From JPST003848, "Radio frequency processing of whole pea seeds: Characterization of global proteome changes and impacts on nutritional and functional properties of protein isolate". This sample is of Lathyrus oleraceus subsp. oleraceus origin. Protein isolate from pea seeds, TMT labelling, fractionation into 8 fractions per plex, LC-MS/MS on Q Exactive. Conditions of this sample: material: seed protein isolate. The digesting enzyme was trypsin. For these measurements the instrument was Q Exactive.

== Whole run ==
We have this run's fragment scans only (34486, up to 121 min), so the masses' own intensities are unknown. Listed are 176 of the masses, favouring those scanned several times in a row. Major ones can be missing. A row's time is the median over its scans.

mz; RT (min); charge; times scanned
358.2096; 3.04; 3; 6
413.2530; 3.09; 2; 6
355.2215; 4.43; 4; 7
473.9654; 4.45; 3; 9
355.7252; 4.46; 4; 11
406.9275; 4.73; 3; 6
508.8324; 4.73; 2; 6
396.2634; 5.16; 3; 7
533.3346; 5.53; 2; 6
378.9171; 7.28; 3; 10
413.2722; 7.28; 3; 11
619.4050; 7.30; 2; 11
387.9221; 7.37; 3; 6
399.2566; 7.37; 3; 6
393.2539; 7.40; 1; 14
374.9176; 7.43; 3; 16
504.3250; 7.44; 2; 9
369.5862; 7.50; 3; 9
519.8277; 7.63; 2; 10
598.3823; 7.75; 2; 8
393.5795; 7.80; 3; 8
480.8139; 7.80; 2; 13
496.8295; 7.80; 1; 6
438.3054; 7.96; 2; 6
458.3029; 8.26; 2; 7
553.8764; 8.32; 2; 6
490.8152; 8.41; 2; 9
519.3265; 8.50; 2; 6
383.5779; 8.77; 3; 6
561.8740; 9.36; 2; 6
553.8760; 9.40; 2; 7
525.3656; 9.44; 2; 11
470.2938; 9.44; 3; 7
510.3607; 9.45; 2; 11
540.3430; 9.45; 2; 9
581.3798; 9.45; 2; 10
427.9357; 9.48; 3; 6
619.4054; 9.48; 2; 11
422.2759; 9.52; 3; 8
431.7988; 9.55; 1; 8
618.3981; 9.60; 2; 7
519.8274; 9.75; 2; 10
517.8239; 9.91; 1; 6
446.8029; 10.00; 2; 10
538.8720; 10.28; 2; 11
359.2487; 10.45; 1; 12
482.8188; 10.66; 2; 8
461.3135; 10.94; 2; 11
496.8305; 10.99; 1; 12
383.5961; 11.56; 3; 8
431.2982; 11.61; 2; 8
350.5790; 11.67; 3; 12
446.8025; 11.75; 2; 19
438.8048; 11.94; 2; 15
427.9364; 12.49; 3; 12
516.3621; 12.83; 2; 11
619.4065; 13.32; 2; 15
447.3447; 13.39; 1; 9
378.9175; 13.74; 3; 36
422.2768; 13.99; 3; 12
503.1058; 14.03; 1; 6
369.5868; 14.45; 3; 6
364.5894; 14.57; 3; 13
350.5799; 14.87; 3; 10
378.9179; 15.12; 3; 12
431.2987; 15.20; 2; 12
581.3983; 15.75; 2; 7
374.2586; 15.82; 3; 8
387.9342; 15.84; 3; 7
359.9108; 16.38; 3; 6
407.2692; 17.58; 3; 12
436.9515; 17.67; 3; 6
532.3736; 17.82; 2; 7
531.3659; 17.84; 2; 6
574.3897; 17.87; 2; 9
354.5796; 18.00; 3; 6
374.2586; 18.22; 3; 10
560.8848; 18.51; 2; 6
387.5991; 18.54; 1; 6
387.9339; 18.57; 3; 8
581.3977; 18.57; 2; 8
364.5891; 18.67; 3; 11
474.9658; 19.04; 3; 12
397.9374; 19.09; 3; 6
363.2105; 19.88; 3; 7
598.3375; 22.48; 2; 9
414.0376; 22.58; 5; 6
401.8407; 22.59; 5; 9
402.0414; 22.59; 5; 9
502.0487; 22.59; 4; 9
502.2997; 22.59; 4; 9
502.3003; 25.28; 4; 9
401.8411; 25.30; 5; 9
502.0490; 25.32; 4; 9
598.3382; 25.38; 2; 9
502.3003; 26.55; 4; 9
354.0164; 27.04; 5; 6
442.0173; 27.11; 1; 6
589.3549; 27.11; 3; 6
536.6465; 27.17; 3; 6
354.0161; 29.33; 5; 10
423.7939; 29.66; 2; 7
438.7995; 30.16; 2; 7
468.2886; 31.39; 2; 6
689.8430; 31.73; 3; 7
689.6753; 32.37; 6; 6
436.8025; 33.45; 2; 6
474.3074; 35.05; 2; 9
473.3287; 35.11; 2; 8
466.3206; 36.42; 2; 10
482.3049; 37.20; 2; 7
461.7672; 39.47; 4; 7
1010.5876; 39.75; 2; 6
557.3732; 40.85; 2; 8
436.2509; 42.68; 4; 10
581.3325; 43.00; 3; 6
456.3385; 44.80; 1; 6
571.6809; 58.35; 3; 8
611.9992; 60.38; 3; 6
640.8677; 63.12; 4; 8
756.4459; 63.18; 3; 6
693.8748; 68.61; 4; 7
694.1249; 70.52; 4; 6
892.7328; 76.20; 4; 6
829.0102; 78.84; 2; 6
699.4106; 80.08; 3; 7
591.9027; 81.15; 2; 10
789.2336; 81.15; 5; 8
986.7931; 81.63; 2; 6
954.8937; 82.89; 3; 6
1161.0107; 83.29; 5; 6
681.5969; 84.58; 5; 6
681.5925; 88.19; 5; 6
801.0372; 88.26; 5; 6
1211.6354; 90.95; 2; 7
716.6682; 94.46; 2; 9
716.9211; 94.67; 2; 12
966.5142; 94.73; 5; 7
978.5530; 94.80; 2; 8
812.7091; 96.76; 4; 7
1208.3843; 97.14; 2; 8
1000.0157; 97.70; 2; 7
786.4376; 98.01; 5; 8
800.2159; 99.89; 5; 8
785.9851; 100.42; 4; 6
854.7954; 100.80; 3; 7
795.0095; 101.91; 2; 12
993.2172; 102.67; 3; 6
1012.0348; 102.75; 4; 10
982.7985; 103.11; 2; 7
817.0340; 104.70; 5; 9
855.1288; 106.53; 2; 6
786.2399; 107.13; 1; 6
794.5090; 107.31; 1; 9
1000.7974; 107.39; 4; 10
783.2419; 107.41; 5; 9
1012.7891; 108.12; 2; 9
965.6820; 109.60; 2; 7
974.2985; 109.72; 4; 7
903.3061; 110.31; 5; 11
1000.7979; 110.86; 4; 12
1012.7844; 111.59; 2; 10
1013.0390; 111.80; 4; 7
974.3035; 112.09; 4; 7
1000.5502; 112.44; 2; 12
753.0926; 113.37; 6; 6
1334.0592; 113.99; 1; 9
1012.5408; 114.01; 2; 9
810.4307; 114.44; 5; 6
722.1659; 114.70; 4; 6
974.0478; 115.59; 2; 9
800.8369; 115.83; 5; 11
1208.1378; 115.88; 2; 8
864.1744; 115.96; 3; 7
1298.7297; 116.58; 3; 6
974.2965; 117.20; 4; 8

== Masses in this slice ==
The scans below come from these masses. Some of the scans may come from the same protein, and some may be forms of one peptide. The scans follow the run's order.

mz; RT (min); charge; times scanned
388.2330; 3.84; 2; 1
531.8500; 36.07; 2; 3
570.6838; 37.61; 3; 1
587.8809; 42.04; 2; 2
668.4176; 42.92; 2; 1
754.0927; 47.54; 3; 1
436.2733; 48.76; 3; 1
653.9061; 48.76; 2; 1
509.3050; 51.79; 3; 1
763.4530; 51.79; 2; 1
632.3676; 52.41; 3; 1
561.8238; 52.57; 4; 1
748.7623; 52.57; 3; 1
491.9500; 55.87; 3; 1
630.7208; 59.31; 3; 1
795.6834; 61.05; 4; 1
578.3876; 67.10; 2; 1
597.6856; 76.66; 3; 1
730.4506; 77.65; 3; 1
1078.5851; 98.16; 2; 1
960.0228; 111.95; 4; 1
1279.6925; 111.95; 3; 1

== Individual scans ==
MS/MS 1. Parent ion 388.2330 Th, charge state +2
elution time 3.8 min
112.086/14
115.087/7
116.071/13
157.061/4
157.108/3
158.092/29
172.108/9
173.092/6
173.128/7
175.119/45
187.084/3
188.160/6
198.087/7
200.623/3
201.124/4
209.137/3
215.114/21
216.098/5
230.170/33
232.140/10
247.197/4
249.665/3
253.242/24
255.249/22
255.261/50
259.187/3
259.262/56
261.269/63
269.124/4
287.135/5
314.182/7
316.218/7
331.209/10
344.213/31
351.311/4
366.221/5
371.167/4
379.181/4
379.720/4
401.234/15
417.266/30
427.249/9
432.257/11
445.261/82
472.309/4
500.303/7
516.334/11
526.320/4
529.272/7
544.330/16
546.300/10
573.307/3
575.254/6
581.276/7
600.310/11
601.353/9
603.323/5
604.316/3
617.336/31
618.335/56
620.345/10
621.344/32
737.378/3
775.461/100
Peaks accounted for: no assignments
Best candidate: unknown

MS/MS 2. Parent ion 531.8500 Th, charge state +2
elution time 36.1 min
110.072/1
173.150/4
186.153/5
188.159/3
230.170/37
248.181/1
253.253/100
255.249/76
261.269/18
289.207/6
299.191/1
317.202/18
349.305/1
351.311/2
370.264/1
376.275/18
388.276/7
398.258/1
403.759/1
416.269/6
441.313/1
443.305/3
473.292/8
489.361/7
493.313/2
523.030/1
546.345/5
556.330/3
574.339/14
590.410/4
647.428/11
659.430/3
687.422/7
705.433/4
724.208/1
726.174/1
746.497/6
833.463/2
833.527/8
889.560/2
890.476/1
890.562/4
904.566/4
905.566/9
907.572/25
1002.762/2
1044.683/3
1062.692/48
Peaks accounted for: no assignments
Best candidate: none found

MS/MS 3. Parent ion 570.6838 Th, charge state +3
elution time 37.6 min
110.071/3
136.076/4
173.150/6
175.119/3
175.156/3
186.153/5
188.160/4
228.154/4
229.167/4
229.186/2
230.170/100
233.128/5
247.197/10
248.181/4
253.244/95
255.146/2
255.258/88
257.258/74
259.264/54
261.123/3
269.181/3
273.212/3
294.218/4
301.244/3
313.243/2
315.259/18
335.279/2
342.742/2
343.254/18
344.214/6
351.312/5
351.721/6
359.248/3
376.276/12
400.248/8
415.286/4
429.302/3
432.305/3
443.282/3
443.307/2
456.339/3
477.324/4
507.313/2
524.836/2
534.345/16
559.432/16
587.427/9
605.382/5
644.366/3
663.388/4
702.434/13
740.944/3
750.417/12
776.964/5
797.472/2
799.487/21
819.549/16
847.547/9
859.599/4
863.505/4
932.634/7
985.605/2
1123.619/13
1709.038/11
Peaks accounted for:
| m/z | ion |
|---|---|
| 376.28 | y1 +K(+229.16) |
| 477.32 | y2 +T |
| 534.35 | y3 +G |
| 663.39 | y4 +E |
| 750.42 | y5 +S |
| 863.51 | y6 +L |
| 1123.62 | y8 +PY |
| 587.43 | b1 +(+229.16)-K(+229.16) |
| 294.22 | b1(2+) |
| 342.74 | b2(2+) +P |
| 847.55 | b3 +Y |
| 359.25 | y1-17 |
| 559.43 | a1 |
| 819.55 | a3 |
| 136.08 | imm(Y) |
| 230.17 | cleaved tag |
Best candidate: (+229.16)-K(+229.16)PYLSEGTK(+229.16)
Match confidence: 99%

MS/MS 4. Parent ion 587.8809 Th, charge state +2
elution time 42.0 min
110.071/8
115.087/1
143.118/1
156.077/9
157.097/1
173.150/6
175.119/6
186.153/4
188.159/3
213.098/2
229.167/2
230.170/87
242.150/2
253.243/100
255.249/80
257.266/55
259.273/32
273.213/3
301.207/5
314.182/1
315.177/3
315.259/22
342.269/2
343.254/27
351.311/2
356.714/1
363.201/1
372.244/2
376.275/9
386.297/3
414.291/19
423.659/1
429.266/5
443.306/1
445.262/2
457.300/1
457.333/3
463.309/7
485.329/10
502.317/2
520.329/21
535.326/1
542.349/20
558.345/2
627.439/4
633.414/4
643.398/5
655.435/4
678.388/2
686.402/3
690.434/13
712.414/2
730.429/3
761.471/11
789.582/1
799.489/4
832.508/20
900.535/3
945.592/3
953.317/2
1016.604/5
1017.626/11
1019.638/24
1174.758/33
Peaks accounted for:
| m/z | ion |
|---|---|
| 376.28 | y1 +K(+229.16) |
| 463.31 | y2 +S |
| 520.33 | y3 +G |
| 633.41 | y4 +I |
| 690.43 | y5 +G |
| 761.47 | y6 +A |
| 832.51 | y7 +A |
| 343.25 | b1 +(+229.16)-I |
| 414.29 | b2 +A |
| 485.33 | b3 +A |
| 542.35 | b4 +G |
| 655.44 | b5 +I |
| 799.49 | b7 +GS |
| 502.32 | y3-18 |
| 315.26 | a1 |
| 386.30 | a2 |
| 457.33 | a3 |
| 627.44 | a5 |
| 1174.76 | parent |
| 242.15 | int(AGI) |
| 230.17 | cleaved tag |
Best candidate: (+229.16)-IAAGIGSK(+229.16)
Match confidence: 99%

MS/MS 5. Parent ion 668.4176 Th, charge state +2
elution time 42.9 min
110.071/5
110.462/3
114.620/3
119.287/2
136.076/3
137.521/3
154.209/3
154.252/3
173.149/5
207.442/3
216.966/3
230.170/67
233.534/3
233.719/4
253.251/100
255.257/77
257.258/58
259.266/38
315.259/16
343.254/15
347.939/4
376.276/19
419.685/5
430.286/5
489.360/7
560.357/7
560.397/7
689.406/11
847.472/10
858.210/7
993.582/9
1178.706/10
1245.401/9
Peaks accounted for:
| m/z | ion |
|---|---|
| 376.28 | y1 +K(+229.16) |
| 489.36 | y2 +I |
| 560.40 | y3 +A |
| 993.58 | y8 |
| 343.25 | b1 +(+229.16)-I |
| 430.29 | b2 +S |
| 689.41 | b5 +SAT |
| 847.47 | b7 +SA |
| 315.26 | a1 |
| 230.17 | cleaved tag |
Best candidate: (+229.16)-ISSATSAIK(+229.16)
Match confidence: 99%

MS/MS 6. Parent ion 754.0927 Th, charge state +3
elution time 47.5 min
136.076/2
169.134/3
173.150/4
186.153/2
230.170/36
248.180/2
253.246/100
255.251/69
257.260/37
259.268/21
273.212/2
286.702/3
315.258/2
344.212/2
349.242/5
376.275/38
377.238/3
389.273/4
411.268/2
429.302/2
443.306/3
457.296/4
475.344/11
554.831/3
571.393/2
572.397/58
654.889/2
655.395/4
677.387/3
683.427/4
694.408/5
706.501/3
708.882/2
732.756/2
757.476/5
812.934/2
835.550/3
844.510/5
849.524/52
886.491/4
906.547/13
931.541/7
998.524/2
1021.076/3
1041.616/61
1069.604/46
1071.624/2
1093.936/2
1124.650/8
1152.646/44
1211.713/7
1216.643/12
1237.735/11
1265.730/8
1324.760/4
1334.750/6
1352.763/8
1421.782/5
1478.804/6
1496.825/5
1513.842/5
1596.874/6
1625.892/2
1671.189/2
Peaks accounted for:
| m/z | ion |
|---|---|
| 376.28 | y1 +K(+229.16) |
| 475.34 | y2 +V |
| 572.40 | y3 +P |
| 286.70 | y3(2+) |
| 757.48 | y5 +GQ |
| 844.51 | y6 +S |
| 931.54 | y7 +S |
| 377.24 | b1 +(+229.16)-F |
| 849.52 | b3 +K(+229.16)D |
| 906.55 | b4 +G |
| 1069.60 | b5 +Y |
| 1216.64 | b6 +M(+15.99) |
| 708.88 | b8(2+) +IS |
| 683.43 | y4-17 |
| 1152.65 | b6-64 |
| 1265.73 | b7-64 |
| 1352.76 | b8-64 |
| 349.24 | a1 |
| 706.50 | a2 |
| 1041.62 | a5 |
| 732.76 | parent-64(3+) |
| 136.08 | imm(Y) |
| 230.17 | cleaved tag |
Best candidate: (+229.16)-FK(+229.16)DGYM(+15.99)ISSGQPVK(+229.16)
Match confidence: 99%

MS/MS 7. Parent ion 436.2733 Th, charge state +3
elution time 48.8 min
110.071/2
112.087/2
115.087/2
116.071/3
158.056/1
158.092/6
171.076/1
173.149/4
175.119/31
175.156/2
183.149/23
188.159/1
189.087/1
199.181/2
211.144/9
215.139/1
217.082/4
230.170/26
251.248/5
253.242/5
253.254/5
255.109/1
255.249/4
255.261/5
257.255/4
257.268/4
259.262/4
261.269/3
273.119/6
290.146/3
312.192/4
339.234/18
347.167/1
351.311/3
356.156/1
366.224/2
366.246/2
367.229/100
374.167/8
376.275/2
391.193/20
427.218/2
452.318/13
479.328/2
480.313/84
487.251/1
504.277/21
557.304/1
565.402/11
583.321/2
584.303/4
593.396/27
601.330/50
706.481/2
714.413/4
Peaks accounted for:
| m/z | ion |
|---|---|
| 175.12 | y1 +R |
| 290.15 | y2 +D |
| 391.19 | y3 +T |
| 504.28 | y4 +I |
| 601.33 | y5 +P |
| 714.41 | y6 +L |
| 367.23 | b1 +(+229.16)-H |
| 480.31 | b2 +L |
| 593.40 | b3 +L |
| 706.48 | b4 +L |
| 158.09 | y1-17 |
| 273.12 | y2-17 |
| 374.17 | y3-17 |
| 487.25 | y4-17 |
| 583.32 | y5-18 |
| 584.30 | y5-17 |
| 339.23 | a1 |
| 452.32 | a2 |
| 565.40 | a3 |
| 183.15 | int(LP-28) |
| 189.09 | int(TD-28) |
| 211.14 | int(LP) |
| 215.14 | int(IT) |
| 217.08 | int(TD) |
| 312.19 | int(PIT) |
| 427.22 | int(PITD) |
| 110.07 | imm(H) |
| 112.09 | imm(R-17) |
| 230.17 | cleaved tag |
Best candidate: (+229.16)-HLLLPITDR
Match confidence: 99%

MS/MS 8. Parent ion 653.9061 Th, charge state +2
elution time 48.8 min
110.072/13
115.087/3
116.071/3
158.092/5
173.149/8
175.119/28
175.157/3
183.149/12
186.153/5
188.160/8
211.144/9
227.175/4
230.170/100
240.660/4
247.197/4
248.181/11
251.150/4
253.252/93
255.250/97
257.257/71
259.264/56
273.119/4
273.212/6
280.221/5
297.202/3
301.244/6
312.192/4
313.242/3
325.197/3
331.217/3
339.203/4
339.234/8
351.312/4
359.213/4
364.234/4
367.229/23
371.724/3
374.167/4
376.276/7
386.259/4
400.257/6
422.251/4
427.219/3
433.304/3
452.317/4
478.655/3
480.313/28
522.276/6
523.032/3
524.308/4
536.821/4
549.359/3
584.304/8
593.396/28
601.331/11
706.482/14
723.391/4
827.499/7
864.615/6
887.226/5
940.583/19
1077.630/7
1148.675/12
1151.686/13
Same neutral mass as scan 7, at another charge and at about the same time. Recurring here: that scan's b1, b2, b3, b4, y1 and y5.
Peaks accounted for:
| m/z | ion |
|---|---|
| 175.12 | y1 +R |
| 601.33 | y5 |
| 827.50 | y7 +LL |
| 940.58 | y8 +L |
| 367.23 | b1 +(+229.16)-H |
| 480.31 | b2 +L |
| 593.40 | b3 +L |
| 706.48 | b4 +L |
| 158.09 | y1-17 |
| 273.12 | y2-17 |
| 374.17 | y3-17 |
| 584.30 | y5-17 |
| 339.23 | a1 |
| 452.32 | a2 |
| 312.19 | int(PIT) |
| 427.22 | int(PITD) |
| 110.07 | imm(H) |
| 230.17 | cleaved tag |
Best candidate: (+229.16)-HLLLPITDR
Match confidence: 99%

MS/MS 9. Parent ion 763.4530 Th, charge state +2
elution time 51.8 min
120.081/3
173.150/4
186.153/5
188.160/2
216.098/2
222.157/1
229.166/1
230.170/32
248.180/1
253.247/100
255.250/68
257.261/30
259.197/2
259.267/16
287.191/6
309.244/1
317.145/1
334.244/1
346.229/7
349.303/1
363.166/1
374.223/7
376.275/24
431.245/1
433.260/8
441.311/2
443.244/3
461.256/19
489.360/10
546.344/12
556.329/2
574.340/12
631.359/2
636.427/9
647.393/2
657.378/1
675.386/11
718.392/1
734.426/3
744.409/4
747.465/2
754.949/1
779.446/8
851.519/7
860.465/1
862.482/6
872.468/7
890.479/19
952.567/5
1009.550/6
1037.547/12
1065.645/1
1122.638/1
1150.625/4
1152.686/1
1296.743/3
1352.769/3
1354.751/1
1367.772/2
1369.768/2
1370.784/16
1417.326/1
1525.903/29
Peaks accounted for:
| m/z | ion |
|---|---|
| 376.28 | y1 +K(+229.16) |
| 489.36 | y2 +I |
| 636.43 | y3 +F |
| 851.52 | y5 +SQ |
| 952.57 | y6 +T |
| 1065.65 | y7 +I |
| 1152.69 | y8 +S |
| 287.19 | b1 +(+229.16)-G |
| 374.22 | b2 +S |
| 461.26 | b3 +S |
| 574.34 | b4 +I |
| 675.39 | b5 +T |
| 890.48 | b7 +SQ |
| 1037.55 | b8 +F |
| 1150.63 | b9 +I |
| 747.47 | y4-17 |
| 443.24 | b3-18 |
| 556.33 | b4-18 |
| 657.38 | b5-18 |
| 744.41 | b6-18 |
| 872.47 | b7-18 |
| 259.20 | a1 |
| 346.23 | a2 |
| 433.26 | a3 |
| 546.34 | a4 |
| 647.39 | a5 |
| 862.48 | a7 |
| 1009.55 | a8 |
| 1122.64 | a9 |
| 1525.90 | parent |
| 317.15 | int(TSQ) |
| 363.17 | int(SQF) |
| 120.08 | imm(F) |
| 230.17 | cleaved tag |
Best candidate: (+229.16)-GSSITSQFIK(+229.16)
Match confidence: 99%

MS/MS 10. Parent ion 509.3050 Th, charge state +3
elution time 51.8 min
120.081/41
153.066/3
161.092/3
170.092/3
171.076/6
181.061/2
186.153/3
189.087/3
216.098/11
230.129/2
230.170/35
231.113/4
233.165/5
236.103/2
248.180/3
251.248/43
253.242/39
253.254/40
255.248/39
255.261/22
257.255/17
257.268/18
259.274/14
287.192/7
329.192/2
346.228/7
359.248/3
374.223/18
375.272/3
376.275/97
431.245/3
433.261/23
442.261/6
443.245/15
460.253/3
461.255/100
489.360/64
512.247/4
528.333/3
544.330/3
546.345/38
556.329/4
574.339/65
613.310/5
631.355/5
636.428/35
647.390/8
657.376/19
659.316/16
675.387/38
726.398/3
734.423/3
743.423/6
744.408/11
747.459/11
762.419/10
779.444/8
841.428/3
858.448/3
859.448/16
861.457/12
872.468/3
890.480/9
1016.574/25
Same neutral mass as scan 9, in a different charge state and at about the same time. Recurring here: that scan's b2, b3, b4, b5, b7, y1, y2 and y3.
Peaks accounted for:
| m/z | ion |
|---|---|
| 376.28 | y1 +K(+229.16) |
| 489.36 | y2 +I |
| 636.43 | y3 +F |
| 287.19 | b1 +(+229.16)-G |
| 374.22 | b2 +S |
| 461.26 | b3 +S |
| 574.34 | b4 +I |
| 675.39 | b5 +T |
| 762.42 | b6 +S |
| 890.48 | b7 +Q |
| 359.25 | y1-17 |
| 747.46 | y4-17 |
| 443.25 | b3-18 |
| 556.33 | b4-18 |
| 657.38 | b5-18 |
| 744.41 | b6-18 |
| 872.47 | b7-18 |
| 346.23 | a2 |
| 433.26 | a3 |
| 546.35 | a4 |
| 647.39 | a5 |
| 734.42 | a6 |
| 161.09 | int(TS-28) |
| 171.08 | int(TS-18) |
| 189.09 | int(TS) |
| 216.10 | int(SQ) |
| 120.08 | imm(F) |
| 230.17 | cleaved tag |
Best candidate: (+229.16)-GSSITSQFIK(+229.16)
Match confidence: 99%

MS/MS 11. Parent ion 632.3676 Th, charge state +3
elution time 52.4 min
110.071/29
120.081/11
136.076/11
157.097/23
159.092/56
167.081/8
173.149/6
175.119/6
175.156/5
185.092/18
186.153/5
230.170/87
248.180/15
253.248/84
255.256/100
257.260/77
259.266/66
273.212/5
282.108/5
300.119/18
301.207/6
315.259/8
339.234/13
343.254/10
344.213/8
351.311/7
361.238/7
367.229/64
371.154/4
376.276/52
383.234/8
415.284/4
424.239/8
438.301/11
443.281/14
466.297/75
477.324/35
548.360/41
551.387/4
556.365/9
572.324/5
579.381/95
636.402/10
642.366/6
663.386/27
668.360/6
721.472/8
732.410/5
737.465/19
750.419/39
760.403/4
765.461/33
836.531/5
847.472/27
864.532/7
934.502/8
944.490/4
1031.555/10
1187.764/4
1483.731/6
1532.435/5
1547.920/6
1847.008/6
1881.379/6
Peaks accounted for:
| m/z | ion |
|---|---|
| 376.28 | y1 +K(+229.16) |
| 477.32 | y2 +T |
| 548.36 | y3 +A |
| 663.39 | y4 +D |
| 750.42 | y5 +S |
| 847.47 | y6 +P |
| 424.24 | y6(2+) |
| 934.50 | y7 +S |
| 1031.56 | y8 +P |
| 367.23 | b1 +(+229.16)-H |
| 466.30 | b2 +V |
| 579.38 | b3 +L |
| 765.46 | b4 +W |
| 383.23 | b4(2+) |
| 864.53 | b5 +V |
| 760.40 | b12(2+) |
| 732.41 | y5-18 |
| 339.23 | a1 |
| 438.30 | a2 |
| 551.39 | a3 |
| 737.47 | a4 |
| 836.53 | a5 |
| 157.10 | int(PS-28) |
| 167.08 | int(PS-18) |
| 185.09 | int(PS) |
| 282.11 | int(PSD-18) |
| 300.12 | int(PSD) |
| 371.15 | int(PSDA) |
| 110.07 | imm(H) |
| 159.09 | imm(W) |
| 230.17 | cleaved tag |
Best candidate: (+229.16)-HVLWVPSPSDATK(+229.16)
Match confidence: 99%

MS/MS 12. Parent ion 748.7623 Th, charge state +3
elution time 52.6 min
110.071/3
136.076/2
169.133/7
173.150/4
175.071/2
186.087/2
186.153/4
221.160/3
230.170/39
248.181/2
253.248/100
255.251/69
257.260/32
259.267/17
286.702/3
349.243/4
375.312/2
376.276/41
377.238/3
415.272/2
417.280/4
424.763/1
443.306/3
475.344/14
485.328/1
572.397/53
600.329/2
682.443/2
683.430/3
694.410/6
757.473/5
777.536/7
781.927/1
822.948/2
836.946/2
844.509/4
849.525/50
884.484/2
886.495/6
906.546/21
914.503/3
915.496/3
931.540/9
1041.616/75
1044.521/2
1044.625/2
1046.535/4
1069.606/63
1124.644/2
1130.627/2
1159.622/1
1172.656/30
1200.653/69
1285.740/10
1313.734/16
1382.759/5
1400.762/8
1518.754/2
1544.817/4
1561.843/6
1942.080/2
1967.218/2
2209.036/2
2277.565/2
Relative to scan 6, this peptide measures about 15.99 Da lighter. Recurring here: that scan's b5, y1, y2, y3, y3(2+), y5, y6 and y7. Shifted by that mass: scan 6's b6 to 1200.65.
Peaks accounted for:
| m/z | ion |
|---|---|
| 376.28 | y1 +K(+229.16) |
| 475.34 | y2 +V |
| 572.40 | y3 +P |
| 286.70 | y3(2+) |
| 757.47 | y5 +GQ |
| 844.51 | y6 +S |
| 931.54 | y7 +S |
| 1044.63 | y8 +I |
| 377.24 | b1 +(+229.16)-F |
| 849.53 | b3 +K(+229.16)D |
| 906.55 | b4 +G |
| 1069.61 | b5 +Y |
| 1200.65 | b6 +M |
| 1313.73 | b7 +I |
| 1400.76 | b8 +S |
| 1544.82 | b10 +SG |
| 836.95 | b11(2+) +Q |
| 682.44 | y4-18 |
| 683.43 | y4-17 |
| 1382.76 | b8-18 |
| 349.24 | a1 |
| 1041.62 | a5 |
| 1172.66 | a6 |
| 1285.74 | a7 |
| 175.07 | int(SS) |
| 186.09 | int(GQ) |
| 136.08 | imm(Y) |
| 230.17 | cleaved tag |
Best candidate: (+229.16)-FK(+229.16)DGYMISSGQPVK(+229.16)
Match confidence: 99%

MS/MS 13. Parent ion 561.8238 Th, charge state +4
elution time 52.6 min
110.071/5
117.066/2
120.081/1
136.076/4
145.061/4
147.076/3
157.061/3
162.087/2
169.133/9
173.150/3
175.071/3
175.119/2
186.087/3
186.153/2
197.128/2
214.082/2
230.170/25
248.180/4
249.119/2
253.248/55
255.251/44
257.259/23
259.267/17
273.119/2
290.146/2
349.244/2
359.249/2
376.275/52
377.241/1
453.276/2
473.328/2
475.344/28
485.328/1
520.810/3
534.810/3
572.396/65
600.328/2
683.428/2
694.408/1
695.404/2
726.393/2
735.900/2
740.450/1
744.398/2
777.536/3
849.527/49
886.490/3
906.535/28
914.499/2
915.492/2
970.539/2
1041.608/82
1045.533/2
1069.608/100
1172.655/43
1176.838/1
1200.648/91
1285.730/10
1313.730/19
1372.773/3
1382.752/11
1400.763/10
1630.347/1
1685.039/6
Same neutral mass as scan 12, at another charge and at about the same time. Recurring here: that scan's b4, b5, b6, b7, b8, y1, y2 and y3.
Peaks accounted for:
| m/z | ion |
|---|---|
| 376.28 | y1 +K(+229.16) |
| 475.34 | y2 +V |
| 572.40 | y3 +P |
| 377.24 | b1 +(+229.16)-F |
| 849.53 | b3 +K(+229.16)D |
| 906.54 | b4 +G |
| 1069.61 | b5 +Y |
| 1200.65 | b6 +M |
| 1313.73 | b7 +I |
| 1400.76 | b8 +S |
| 744.40 | b9(2+) +S |
| 359.25 | y1-17 |
| 683.43 | y4-17 |
| 740.45 | y5-17 |
| 1382.75 | b8-18 |
| 349.24 | a1 |
| 1041.61 | a5 |
| 1172.66 | a6 |
| 1285.73 | a7 |
| 1372.77 | a8 |
| 117.07 | int(SG-28) |
| 145.06 | int(SG) |
| 147.08 | int(SS-28) |
| 157.06 | int(SS-18) |
| 169.13 | int(PV-28) |
| 175.07 | int(SS) |
| 186.09 | int(GQ) |
| 197.13 | int(PV) |
| 273.12 | int(SGQ) |
| 120.08 | imm(F) |
| 136.08 | imm(Y) |
| 230.17 | cleaved tag |
Best candidate: (+229.16)-FK(+229.16)DGYMISSGQPVK(+229.16)
Match confidence: 99%

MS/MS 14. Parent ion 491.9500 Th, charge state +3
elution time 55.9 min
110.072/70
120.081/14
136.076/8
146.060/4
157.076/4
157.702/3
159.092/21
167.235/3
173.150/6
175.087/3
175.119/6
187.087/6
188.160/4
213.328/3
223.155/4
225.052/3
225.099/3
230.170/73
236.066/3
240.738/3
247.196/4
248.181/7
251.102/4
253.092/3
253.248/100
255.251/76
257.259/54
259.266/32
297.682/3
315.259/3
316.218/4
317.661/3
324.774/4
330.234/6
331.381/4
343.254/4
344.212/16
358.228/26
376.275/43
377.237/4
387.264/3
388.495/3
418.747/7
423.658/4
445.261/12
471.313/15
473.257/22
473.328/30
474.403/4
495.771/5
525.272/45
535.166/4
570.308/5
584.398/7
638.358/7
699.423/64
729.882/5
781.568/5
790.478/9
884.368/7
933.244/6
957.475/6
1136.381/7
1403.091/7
Peaks accounted for:
| m/z | ion |
|---|---|
| 376.28 | y1 +K[+229.1629] |
| 525.27 | y2 +C[+45.9877] |
| 638.36 | y3 +I |
| 358.23 | b1 +[+229.1629]-Q |
| 471.31 | b2 +L |
| 584.40 | b3 +L |
| 699.42 | b4 +D |
| 418.75 | b5(2+) +H |
| 330.23 | a1 |
| 110.07 | imm(H) |
| 230.17 | cleaved tag |
Best candidate: [+229.1629]-QLLDHIC[+45.9877]K[+229.1629]
Match confidence: 90%

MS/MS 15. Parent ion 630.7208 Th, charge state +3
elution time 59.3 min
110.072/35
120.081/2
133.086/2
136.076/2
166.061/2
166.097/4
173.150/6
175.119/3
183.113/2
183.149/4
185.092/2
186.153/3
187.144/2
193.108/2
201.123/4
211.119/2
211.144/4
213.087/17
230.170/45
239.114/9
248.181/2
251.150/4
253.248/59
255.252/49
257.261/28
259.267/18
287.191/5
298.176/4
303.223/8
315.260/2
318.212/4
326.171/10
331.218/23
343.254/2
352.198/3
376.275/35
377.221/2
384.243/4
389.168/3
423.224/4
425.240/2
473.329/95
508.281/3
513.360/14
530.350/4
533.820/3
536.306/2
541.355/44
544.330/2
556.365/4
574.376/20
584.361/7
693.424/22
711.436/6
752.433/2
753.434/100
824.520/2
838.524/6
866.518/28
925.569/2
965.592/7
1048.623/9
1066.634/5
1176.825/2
Peaks accounted for:
| m/z | ion |
|---|---|
| 376.28 | y1 +K(+229.16) |
| 473.33 | y2 +P |
| 574.38 | y3 +T |
| 711.44 | y4 +H |
| 824.52 | y5 +I |
| 925.57 | y6 +T |
| 331.22 | b1 +(+229.16)-T |
| 541.36 | b3 +PL |
| 753.43 | b5 +PD |
| 866.52 | b6 +I |
| 965.59 | b7 +V |
| 1066.63 | b8 +T |
| 556.37 | y3-18 |
| 693.42 | y4-18 |
| 1048.62 | b8-18 |
| 303.22 | a1 |
| 513.36 | a3 |
| 838.52 | a6 |
| 183.11 | int(VT-18) |
| 183.15 | int(PL-28) |
| 185.09 | int(PD-28) |
| 201.12 | int(VT) |
| 211.12 | int(HT-28) |
| 211.14 | int(PL) |
| 213.09 | int(PD) |
| 239.11 | int(HT) |
| 251.15 | int(IH) |
| 326.17 | int(LPD) |
| 352.20 | int(TIH) |
| 423.22 | int(PLPD) |
| 425.24 | int(PDIV) |
| 536.31 | int(PLPDI) |
| 110.07 | imm(H) |
| 230.17 | cleaved tag |
Best candidate: (+229.16)-TPLPDIVTIHTPK(+229.16)
Match confidence: 99%

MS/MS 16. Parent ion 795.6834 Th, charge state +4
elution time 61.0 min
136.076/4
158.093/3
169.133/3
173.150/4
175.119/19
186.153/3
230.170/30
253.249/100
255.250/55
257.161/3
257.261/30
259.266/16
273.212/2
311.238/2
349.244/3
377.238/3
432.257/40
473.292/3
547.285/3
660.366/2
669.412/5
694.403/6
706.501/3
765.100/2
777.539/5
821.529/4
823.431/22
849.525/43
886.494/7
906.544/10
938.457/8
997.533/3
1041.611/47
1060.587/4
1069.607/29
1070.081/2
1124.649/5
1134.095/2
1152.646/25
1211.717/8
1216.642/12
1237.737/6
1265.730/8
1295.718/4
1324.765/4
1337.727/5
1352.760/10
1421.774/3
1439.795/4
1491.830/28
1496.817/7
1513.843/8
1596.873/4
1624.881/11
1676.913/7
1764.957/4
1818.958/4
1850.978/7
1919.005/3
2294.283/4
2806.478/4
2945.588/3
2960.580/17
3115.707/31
Compared with scan 6, the neutral mass is about 919.45 Da heavier. The peaks in common include scan 6's b1, b3, b4, b5 and b6. Shifted by that mass: scan 6's y1 to 1295.72 (y9 here), y3 to 1491.83 (y11 here), y5 to 1676.91 (y13 here), y7 to 1850.98 (y15 here).
Peaks accounted for:
| m/z | ion |
|---|---|
| 175.12 | y1 +R |
| 432.26 | y4 +SAV |
| 547.29 | y5 +D |
| 660.37 | y6 +I |
| 823.43 | y7 +Y |
| 938.46 | y8 +D |
| 1295.72 | y9 +K(+229.16) |
| 1491.83 | y11 +PV |
| 1676.91 | y13 +GQ |
| 1850.98 | y15 +SS |
| 377.24 | b1 +(+229.16)-F |
| 849.53 | b3 +K(+229.16)D |
| 906.54 | b4 +G |
| 1069.61 | b5 +Y |
| 1216.64 | b6 +M(+15.99) |
| 158.09 | y1-17 |
| 257.16 | y2-17 |
| 1152.65 | b6-64 |
| 1265.73 | b7-64 |
| 1352.76 | b8-64 |
| 1439.80 | b9-64 |
| 1496.82 | b10-64 |
| 1624.88 | b11-64 |
| 349.24 | a1 |
| 706.50 | a2 |
| 821.53 | a3 |
| 1041.61 | a5 |
| 669.41 | int(PVK(+229.16)D) |
| 136.08 | imm(Y) |
| 230.17 | cleaved tag |
Best candidate: (+229.16)-FK(+229.16)DGYM(+15.99)ISSGQPVK(+229.16)DYIDSAVR
Match confidence: 99%

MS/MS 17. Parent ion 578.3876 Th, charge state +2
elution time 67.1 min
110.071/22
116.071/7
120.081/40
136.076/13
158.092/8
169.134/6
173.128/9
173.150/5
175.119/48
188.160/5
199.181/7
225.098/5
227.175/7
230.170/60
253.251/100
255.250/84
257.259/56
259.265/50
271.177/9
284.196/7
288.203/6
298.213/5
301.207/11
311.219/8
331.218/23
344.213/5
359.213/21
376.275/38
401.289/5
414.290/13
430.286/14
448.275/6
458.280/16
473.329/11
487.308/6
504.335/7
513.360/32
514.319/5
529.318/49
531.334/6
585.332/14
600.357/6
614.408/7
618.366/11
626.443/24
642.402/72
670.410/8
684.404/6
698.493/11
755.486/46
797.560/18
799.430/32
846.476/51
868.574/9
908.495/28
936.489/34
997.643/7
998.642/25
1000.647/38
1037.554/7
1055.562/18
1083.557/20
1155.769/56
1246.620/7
Peaks accounted for:
| m/z | ion |
|---|---|
| 175.12 | y1 +R |
| 288.20 | y2 +I |
| 401.29 | y3 +L |
| 698.49 | y6 +ALL |
| 797.56 | y7 +V |
| 359.21 | b1 +(+229.16)-E |
| 458.28 | b2 +V |
| 529.32 | b3 +A |
| 642.40 | b4 +L |
| 755.49 | b5 +L |
| 868.57 | b6 +L |
| 158.09 | y1-17 |
| 271.18 | y2-17 |
| 331.22 | a1 |
| 430.29 | a2 |
| 614.41 | a4 |
| 1155.77 | parent |
| 284.20 | int(VAL) |
| 298.21 | int(ALL) |
| 230.17 | cleaved tag |
Best candidate: (+229.16)-EVALLLIR
Match confidence: 95%

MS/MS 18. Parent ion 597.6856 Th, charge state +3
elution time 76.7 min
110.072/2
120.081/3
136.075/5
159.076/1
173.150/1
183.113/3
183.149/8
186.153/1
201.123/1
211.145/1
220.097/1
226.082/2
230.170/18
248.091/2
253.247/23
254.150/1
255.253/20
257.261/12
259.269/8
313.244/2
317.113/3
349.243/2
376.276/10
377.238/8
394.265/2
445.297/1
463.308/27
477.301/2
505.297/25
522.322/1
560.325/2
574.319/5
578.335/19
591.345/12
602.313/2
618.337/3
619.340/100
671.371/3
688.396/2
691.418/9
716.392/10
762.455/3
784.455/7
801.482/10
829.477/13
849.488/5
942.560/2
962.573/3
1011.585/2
Peaks accounted for:
| m/z | ion |
|---|---|
| 376.28 | y1 +K(+229.16) |
| 463.31 | y2 +S |
| 578.34 | y3 +D |
| 691.42 | y4 +L |
| 762.46 | y5 +A |
| 849.49 | y6 +S |
| 962.57 | y7 +L |
| 377.24 | b1 +(+229.16)-F |
| 505.30 | b2 +Q |
| 619.34 | b3 +N |
| 716.39 | b4 +P |
| 829.48 | b5 +I |
| 942.56 | b6 +L |
| 445.30 | y2-18 |
| 560.33 | y3-18 |
| 602.31 | b3-17 |
| 1011.59 | b7-18 |
| 349.24 | a1 |
| 477.30 | a2 |
| 591.35 | a3 |
| 688.40 | a4 |
| 801.48 | a5 |
| 159.08 | int(SA) |
| 183.11 | int(LS-18) |
| 183.15 | int(PI-28) |
| 201.12 | int(LS) |
| 211.15 | int(PI) |
| 120.08 | imm(F) |
| 230.17 | cleaved tag |
Best candidate: (+229.16)-FQNPILSALDSK(+229.16)
Match confidence: 99%

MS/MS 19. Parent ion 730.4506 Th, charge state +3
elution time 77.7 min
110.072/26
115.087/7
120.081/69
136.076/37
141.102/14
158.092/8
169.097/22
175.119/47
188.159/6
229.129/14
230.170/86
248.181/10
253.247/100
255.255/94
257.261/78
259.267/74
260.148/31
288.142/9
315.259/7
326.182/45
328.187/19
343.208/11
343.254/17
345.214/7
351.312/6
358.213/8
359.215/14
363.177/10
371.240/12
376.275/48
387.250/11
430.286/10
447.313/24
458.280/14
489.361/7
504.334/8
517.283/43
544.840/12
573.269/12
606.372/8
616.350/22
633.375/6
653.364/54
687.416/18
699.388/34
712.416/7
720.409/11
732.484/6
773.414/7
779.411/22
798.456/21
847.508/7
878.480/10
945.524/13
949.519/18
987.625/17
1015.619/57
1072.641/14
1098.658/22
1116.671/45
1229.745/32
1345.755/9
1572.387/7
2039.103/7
Peaks accounted for:
| m/z | ion |
|---|---|
| 376.28 | y1 +K(+229.16) |
| 447.31 | y2 +A |
| 847.51 | y6 |
| 387.25 | b3(2+) +(+229.16)-K(+229.16)GE |
| 1015.62 | b5 +LE |
| 1116.67 | b6 +T |
| 1229.75 | b7 +L |
| 430.29 | y2-17 |
| 1098.66 | b6-18 |
| 606.37 | b7-18(2+) |
| 987.63 | a5 |
| 230.17 | cleaved tag |
Best candidate: (+229.16)-K(+229.16)GELETLISEAIAK(+229.16)
Match confidence: 99%

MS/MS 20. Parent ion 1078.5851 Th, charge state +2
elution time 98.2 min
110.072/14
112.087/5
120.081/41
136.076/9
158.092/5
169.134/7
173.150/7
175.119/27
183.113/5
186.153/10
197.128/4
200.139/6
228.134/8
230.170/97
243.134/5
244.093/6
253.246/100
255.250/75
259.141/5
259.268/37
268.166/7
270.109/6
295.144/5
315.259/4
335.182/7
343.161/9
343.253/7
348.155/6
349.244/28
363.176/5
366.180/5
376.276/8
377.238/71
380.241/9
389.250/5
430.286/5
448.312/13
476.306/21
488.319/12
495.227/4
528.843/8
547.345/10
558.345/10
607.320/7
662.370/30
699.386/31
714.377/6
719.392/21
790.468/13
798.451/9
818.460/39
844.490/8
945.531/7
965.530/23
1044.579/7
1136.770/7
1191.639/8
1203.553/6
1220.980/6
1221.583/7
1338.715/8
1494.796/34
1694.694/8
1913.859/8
Peaks accounted for:
| m/z | ion |
|---|---|
| 175.12 | y1 +R |
| 389.25 | y3 +LT |
| 488.32 | y4 +V |
| 844.49 | y7 +LNE |
| 1191.64 | y10 +FAE |
| 1338.72 | y11 +F |
| 1494.80 | y13 +GV |
| 377.24 | b1 +(+229.16)-F |
| 476.31 | b2 +V |
| 547.35 | b3 +A |
| 662.37 | b4 +D |
| 719.39 | b5 +G |
| 818.46 | b6 +V |
| 965.53 | b7 +F |
| 158.09 | y1-17 |
| 259.14 | y2-17 |
| 714.38 | y6-17 |
| 349.24 | a1 |
| 448.31 | a2 |
| 790.47 | a6 |
| 200.14 | int(LN-28) |
| 228.13 | int(LN) |
| 243.13 | int(EL) |
| 244.09 | int(NE) |
| 295.14 | int(FF) |
| 343.16 | int(NEV) |
| 348.16 | int(FAE) |
| 366.18 | int(FFA) |
| 495.23 | int(FFAE) |
| 112.09 | imm(R-17) |
| 120.08 | imm(F) |
| 230.17 | cleaved tag |
Best candidate: (+229.16)-FVADGVFFAELNEVLTR
Match confidence: 99%

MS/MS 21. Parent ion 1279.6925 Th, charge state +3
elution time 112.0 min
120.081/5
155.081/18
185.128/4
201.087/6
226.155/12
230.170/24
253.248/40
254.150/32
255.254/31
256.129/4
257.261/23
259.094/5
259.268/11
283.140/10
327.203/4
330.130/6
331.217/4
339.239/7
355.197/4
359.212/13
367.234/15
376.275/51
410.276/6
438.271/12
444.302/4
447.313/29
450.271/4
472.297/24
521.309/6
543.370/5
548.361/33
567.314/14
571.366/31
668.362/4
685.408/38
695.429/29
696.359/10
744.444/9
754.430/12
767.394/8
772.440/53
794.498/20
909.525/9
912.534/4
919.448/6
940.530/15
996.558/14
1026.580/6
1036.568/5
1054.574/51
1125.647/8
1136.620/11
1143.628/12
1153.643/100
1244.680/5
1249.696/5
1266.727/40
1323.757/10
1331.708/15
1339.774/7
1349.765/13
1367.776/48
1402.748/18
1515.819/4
Peaks accounted for:
| m/z | ion |
|---|---|
| 376.28 | y1 +K(+229.16) |
| 447.31 | y2 +A |
| 548.36 | y3 +T |
| 695.43 | y4 +F |
| 794.50 | y5 +V |
| 909.53 | y6 +D |
| 996.56 | y7 +S |
| 1143.63 | y8 +F |
| 1244.68 | y9 +T |
| 1331.71 | y10 +S |
| 1402.75 | y11 +A |
| 1515.82 | y12 +I |
| 359.21 | b1 +(+229.16)-E |
| 472.30 | b2 +L |
| 571.37 | b3 +V |
| 685.41 | b4 +N |
| 772.44 | b5 +S |
| 940.53 | b7 +PA |
| 1054.57 | b8 +N |
| 1153.64 | b9 +V |
| 1266.73 | b10 +L |
| 1367.78 | b11 +T |
| 754.43 | b5-18 |
| 1036.57 | b8-18 |
| 1136.62 | b9-17 |
| 1249.70 | b10-17 |
| 1349.77 | b11-18 |
| 331.22 | a1 |
| 444.30 | a2 |
| 543.37 | a3 |
| 744.44 | a5 |
| 912.53 | a7 |
| 1026.58 | a8 |
| 1125.65 | a9 |
| 1339.77 | a11 |
| 155.08 | int(PG) |
| 185.13 | int(LA) |
| 201.09 | int(AE) |
| 254.15 | int(PGV) |
| 256.13 | int(SPA) |
| 259.09 | int(EE) |
| 283.14 | int(PAN) |
| 327.20 | int(LVN) |
| 330.13 | int(AEE) |
| 355.20 | int(TPGV) |
| 367.23 | int(PGVL) |
| 438.27 | int(PGVLA) |
| 567.31 | int(PGVLAE) |
| 120.08 | imm(F) |
| 230.17 | cleaved tag |
Best candidate: (+229.16)-ELVNSPANVLTPGVLAEEASTIASTFSDVFTAK(+229.16)
Match confidence: 99%

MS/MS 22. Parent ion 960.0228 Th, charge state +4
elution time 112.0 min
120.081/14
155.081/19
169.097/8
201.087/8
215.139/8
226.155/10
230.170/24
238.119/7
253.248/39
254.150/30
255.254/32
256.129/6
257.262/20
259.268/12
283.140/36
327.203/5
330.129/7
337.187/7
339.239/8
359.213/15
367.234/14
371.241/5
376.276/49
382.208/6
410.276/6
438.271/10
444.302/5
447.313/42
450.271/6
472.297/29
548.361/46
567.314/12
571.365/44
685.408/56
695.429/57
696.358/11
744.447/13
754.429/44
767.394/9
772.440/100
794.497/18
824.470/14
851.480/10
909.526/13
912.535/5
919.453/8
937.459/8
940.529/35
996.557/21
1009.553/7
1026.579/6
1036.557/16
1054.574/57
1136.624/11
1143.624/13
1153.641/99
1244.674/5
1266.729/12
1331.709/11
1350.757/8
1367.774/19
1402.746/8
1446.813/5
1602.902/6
Same neutral mass as scan 21, at another charge and at about the same time. The peaks in common include that scan's y4, y5, y6, y7, y8, y9, y10 and y11.
Peaks accounted for:
| m/z | ion |
|---|---|
| 376.28 | y1 +K(+229.16) |
| 447.31 | y2 +A |
| 548.36 | y3 +T |
| 695.43 | y4 +F |
| 794.50 | y5 +V |
| 909.53 | y6 +D |
| 996.56 | y7 +S |
| 1143.62 | y8 +F |
| 1244.67 | y9 +T |
| 1331.71 | y10 +S |
| 1402.75 | y11 +A |
| 359.21 | b1 +(+229.16)-E |
| 472.30 | b2 +L |
| 571.37 | b3 +V |
| 685.41 | b4 +N |
| 772.44 | b5 +S |
| 940.53 | b7 +PA |
| 1054.57 | b8 +N |
| 1153.64 | b9 +V |
| 1266.73 | b10 +L |
| 1367.77 | b11 +T |
| 754.43 | b5-18 |
| 851.48 | b6-18 |
| 1036.56 | b8-18 |
| 1136.62 | b9-17 |
| 1350.76 | b11-17 |
| 1446.81 | b12-18 |
| 1602.90 | b14-18 |
| 444.30 | a2 |
| 744.45 | a5 |
| 912.54 | a7 |
| 1026.58 | a8 |
| 155.08 | int(PG) |
| 169.10 | int(PA) |
| 201.09 | int(AE) |
| 215.14 | int(LT) |
| 238.12 | int(SPA-18) |
| 254.15 | int(PGV) |
| 256.13 | int(SPA) |
| 283.14 | int(PAN) |
| 327.20 | int(LVN) |
| 330.13 | int(AEE) |
| 367.23 | int(PGVL) |
| 382.21 | int(PANV) |
| 438.27 | int(PGVLA) |
| 567.31 | int(PGVLAE) |
| 120.08 | imm(F) |
| 230.17 | cleaved tag |
Best candidate: (+229.16)-ELVNSPANVLTPGVLAEEASTIASTFSDVFTAK(+229.16)
Match confidence: 99%

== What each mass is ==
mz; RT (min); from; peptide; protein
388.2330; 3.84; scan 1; no label; -
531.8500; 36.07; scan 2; no label; -
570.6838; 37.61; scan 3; (+229.16)-K(+229.16)PYLSEGTK(+229.16); Universal stress protein (A0A9D4XHF0)
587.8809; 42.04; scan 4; (+229.16)-IAAGIGSK(+229.16); Leucine aminopeptidase 1 (A0A9D4YLM9)
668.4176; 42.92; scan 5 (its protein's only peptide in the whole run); (+229.16)-ISSATSAIK(+229.16); ArsA/GET3 Anion-transporting ATPase-like domain-containing protein (A0A9D4WDL9) (rests on one peptide)
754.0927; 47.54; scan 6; (+229.16)-FK(+229.16)DGYM(+15.99)ISSGQPVK(+229.16); 40S ribosomal protein S3-3 (A0A9D4WB80)
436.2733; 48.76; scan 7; (+229.16)-HLLLPITDR; Universal stress protein (A0A9D4XHF0)
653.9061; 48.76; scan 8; (+229.16)-HLLLPITDR; Universal stress protein (A0A9D4XHF0)
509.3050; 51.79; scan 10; (+229.16)-GSSITSQFIK(+229.16); ATP synthase subunit O, mitochondrial (A0A9D5AKD5)
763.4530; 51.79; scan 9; (+229.16)-GSSITSQFIK(+229.16); ATP synthase subunit O, mitochondrial (A0A9D5AKD5)
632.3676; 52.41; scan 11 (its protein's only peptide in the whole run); (+229.16)-HVLWVPSPSDATK(+229.16); BURP domain-containing protein (A0A9D4WKL9) (rests on one peptide)
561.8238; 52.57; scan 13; (+229.16)-FK(+229.16)DGYMISSGQPVK(+229.16); 40S ribosomal protein S3-3 (A0A9D4WB80)
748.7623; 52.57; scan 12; (+229.16)-FK(+229.16)DGYMISSGQPVK(+229.16); 40S ribosomal protein S3-3 (A0A9D4WB80)
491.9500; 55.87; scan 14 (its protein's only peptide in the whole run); [+229.1629]-QLLDHIC[+45.9877]K[+229.1629]; Importin N-terminal domain-containing protein (A0A9D4YFC6) (rests on one peptide)
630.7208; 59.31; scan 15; (+229.16)-TPLPDIVTIHTPK(+229.16); 40S ribosomal protein S3-3 (A0A9D4WB80)
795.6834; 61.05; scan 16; (+229.16)-FK(+229.16)DGYM(+15.99)ISSGQPVK(+229.16)DYIDSAVR; 40S ribosomal protein S3-3 (A0A9D4WB80)
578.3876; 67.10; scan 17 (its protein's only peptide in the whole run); (+229.16)-EVALLLIR; 26S proteasome non-ATPase regulatory subunit 10 (A0A9D4YF07) (rests on one peptide)
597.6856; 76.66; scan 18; (+229.16)-FQNPILSALDSK(+229.16); Leucine aminopeptidase 1 (A0A9D4YLM9)
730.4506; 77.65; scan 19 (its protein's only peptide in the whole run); (+229.16)-K(+229.16)GELETLISEAIAK(+229.16); Monothiol glutaredoxin-S10 (A0A9D4W407) (rests on one peptide)
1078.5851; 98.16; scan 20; (+229.16)-FVADGVFFAELNEVLTR; 40S ribosomal protein S3-3 (A0A9D4WB80)
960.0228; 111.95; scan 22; (+229.16)-ELVNSPANVLTPGVLAEEASTIASTFSDVFTAK(+229.16); Leucine aminopeptidase 1 (A0A9D4YLM9)
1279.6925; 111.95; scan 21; (+229.16)-ELVNSPANVLTPGVLAEEASTIASTFSDVFTAK(+229.16); Leucine aminopeptidase 1 (A0A9D4YLM9)

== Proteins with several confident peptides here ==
- Scans 3, 7 and 8: 2 peptides of Universal stress protein (KIW84_043098, A0A9D4XHF0). These scans cover residues 78-95 of its 205 residues.
- Scans 4, 18, 21 and 22: 3 peptides of Leucine aminopeptidase 1 (KIW84_010593, A0A9D4YLM9). These scans cover residues 104-115, 141-148 and 259-291 of its 571 residues.
- Scans 6, 12, 13, 15, 16 and 20: 4 peptides of 40S ribosomal protein S3-3 (KIW84_063434, A0A9D4WB80). These scans cover residues 11-27, 152-173 and 202-214 of its 244 residues.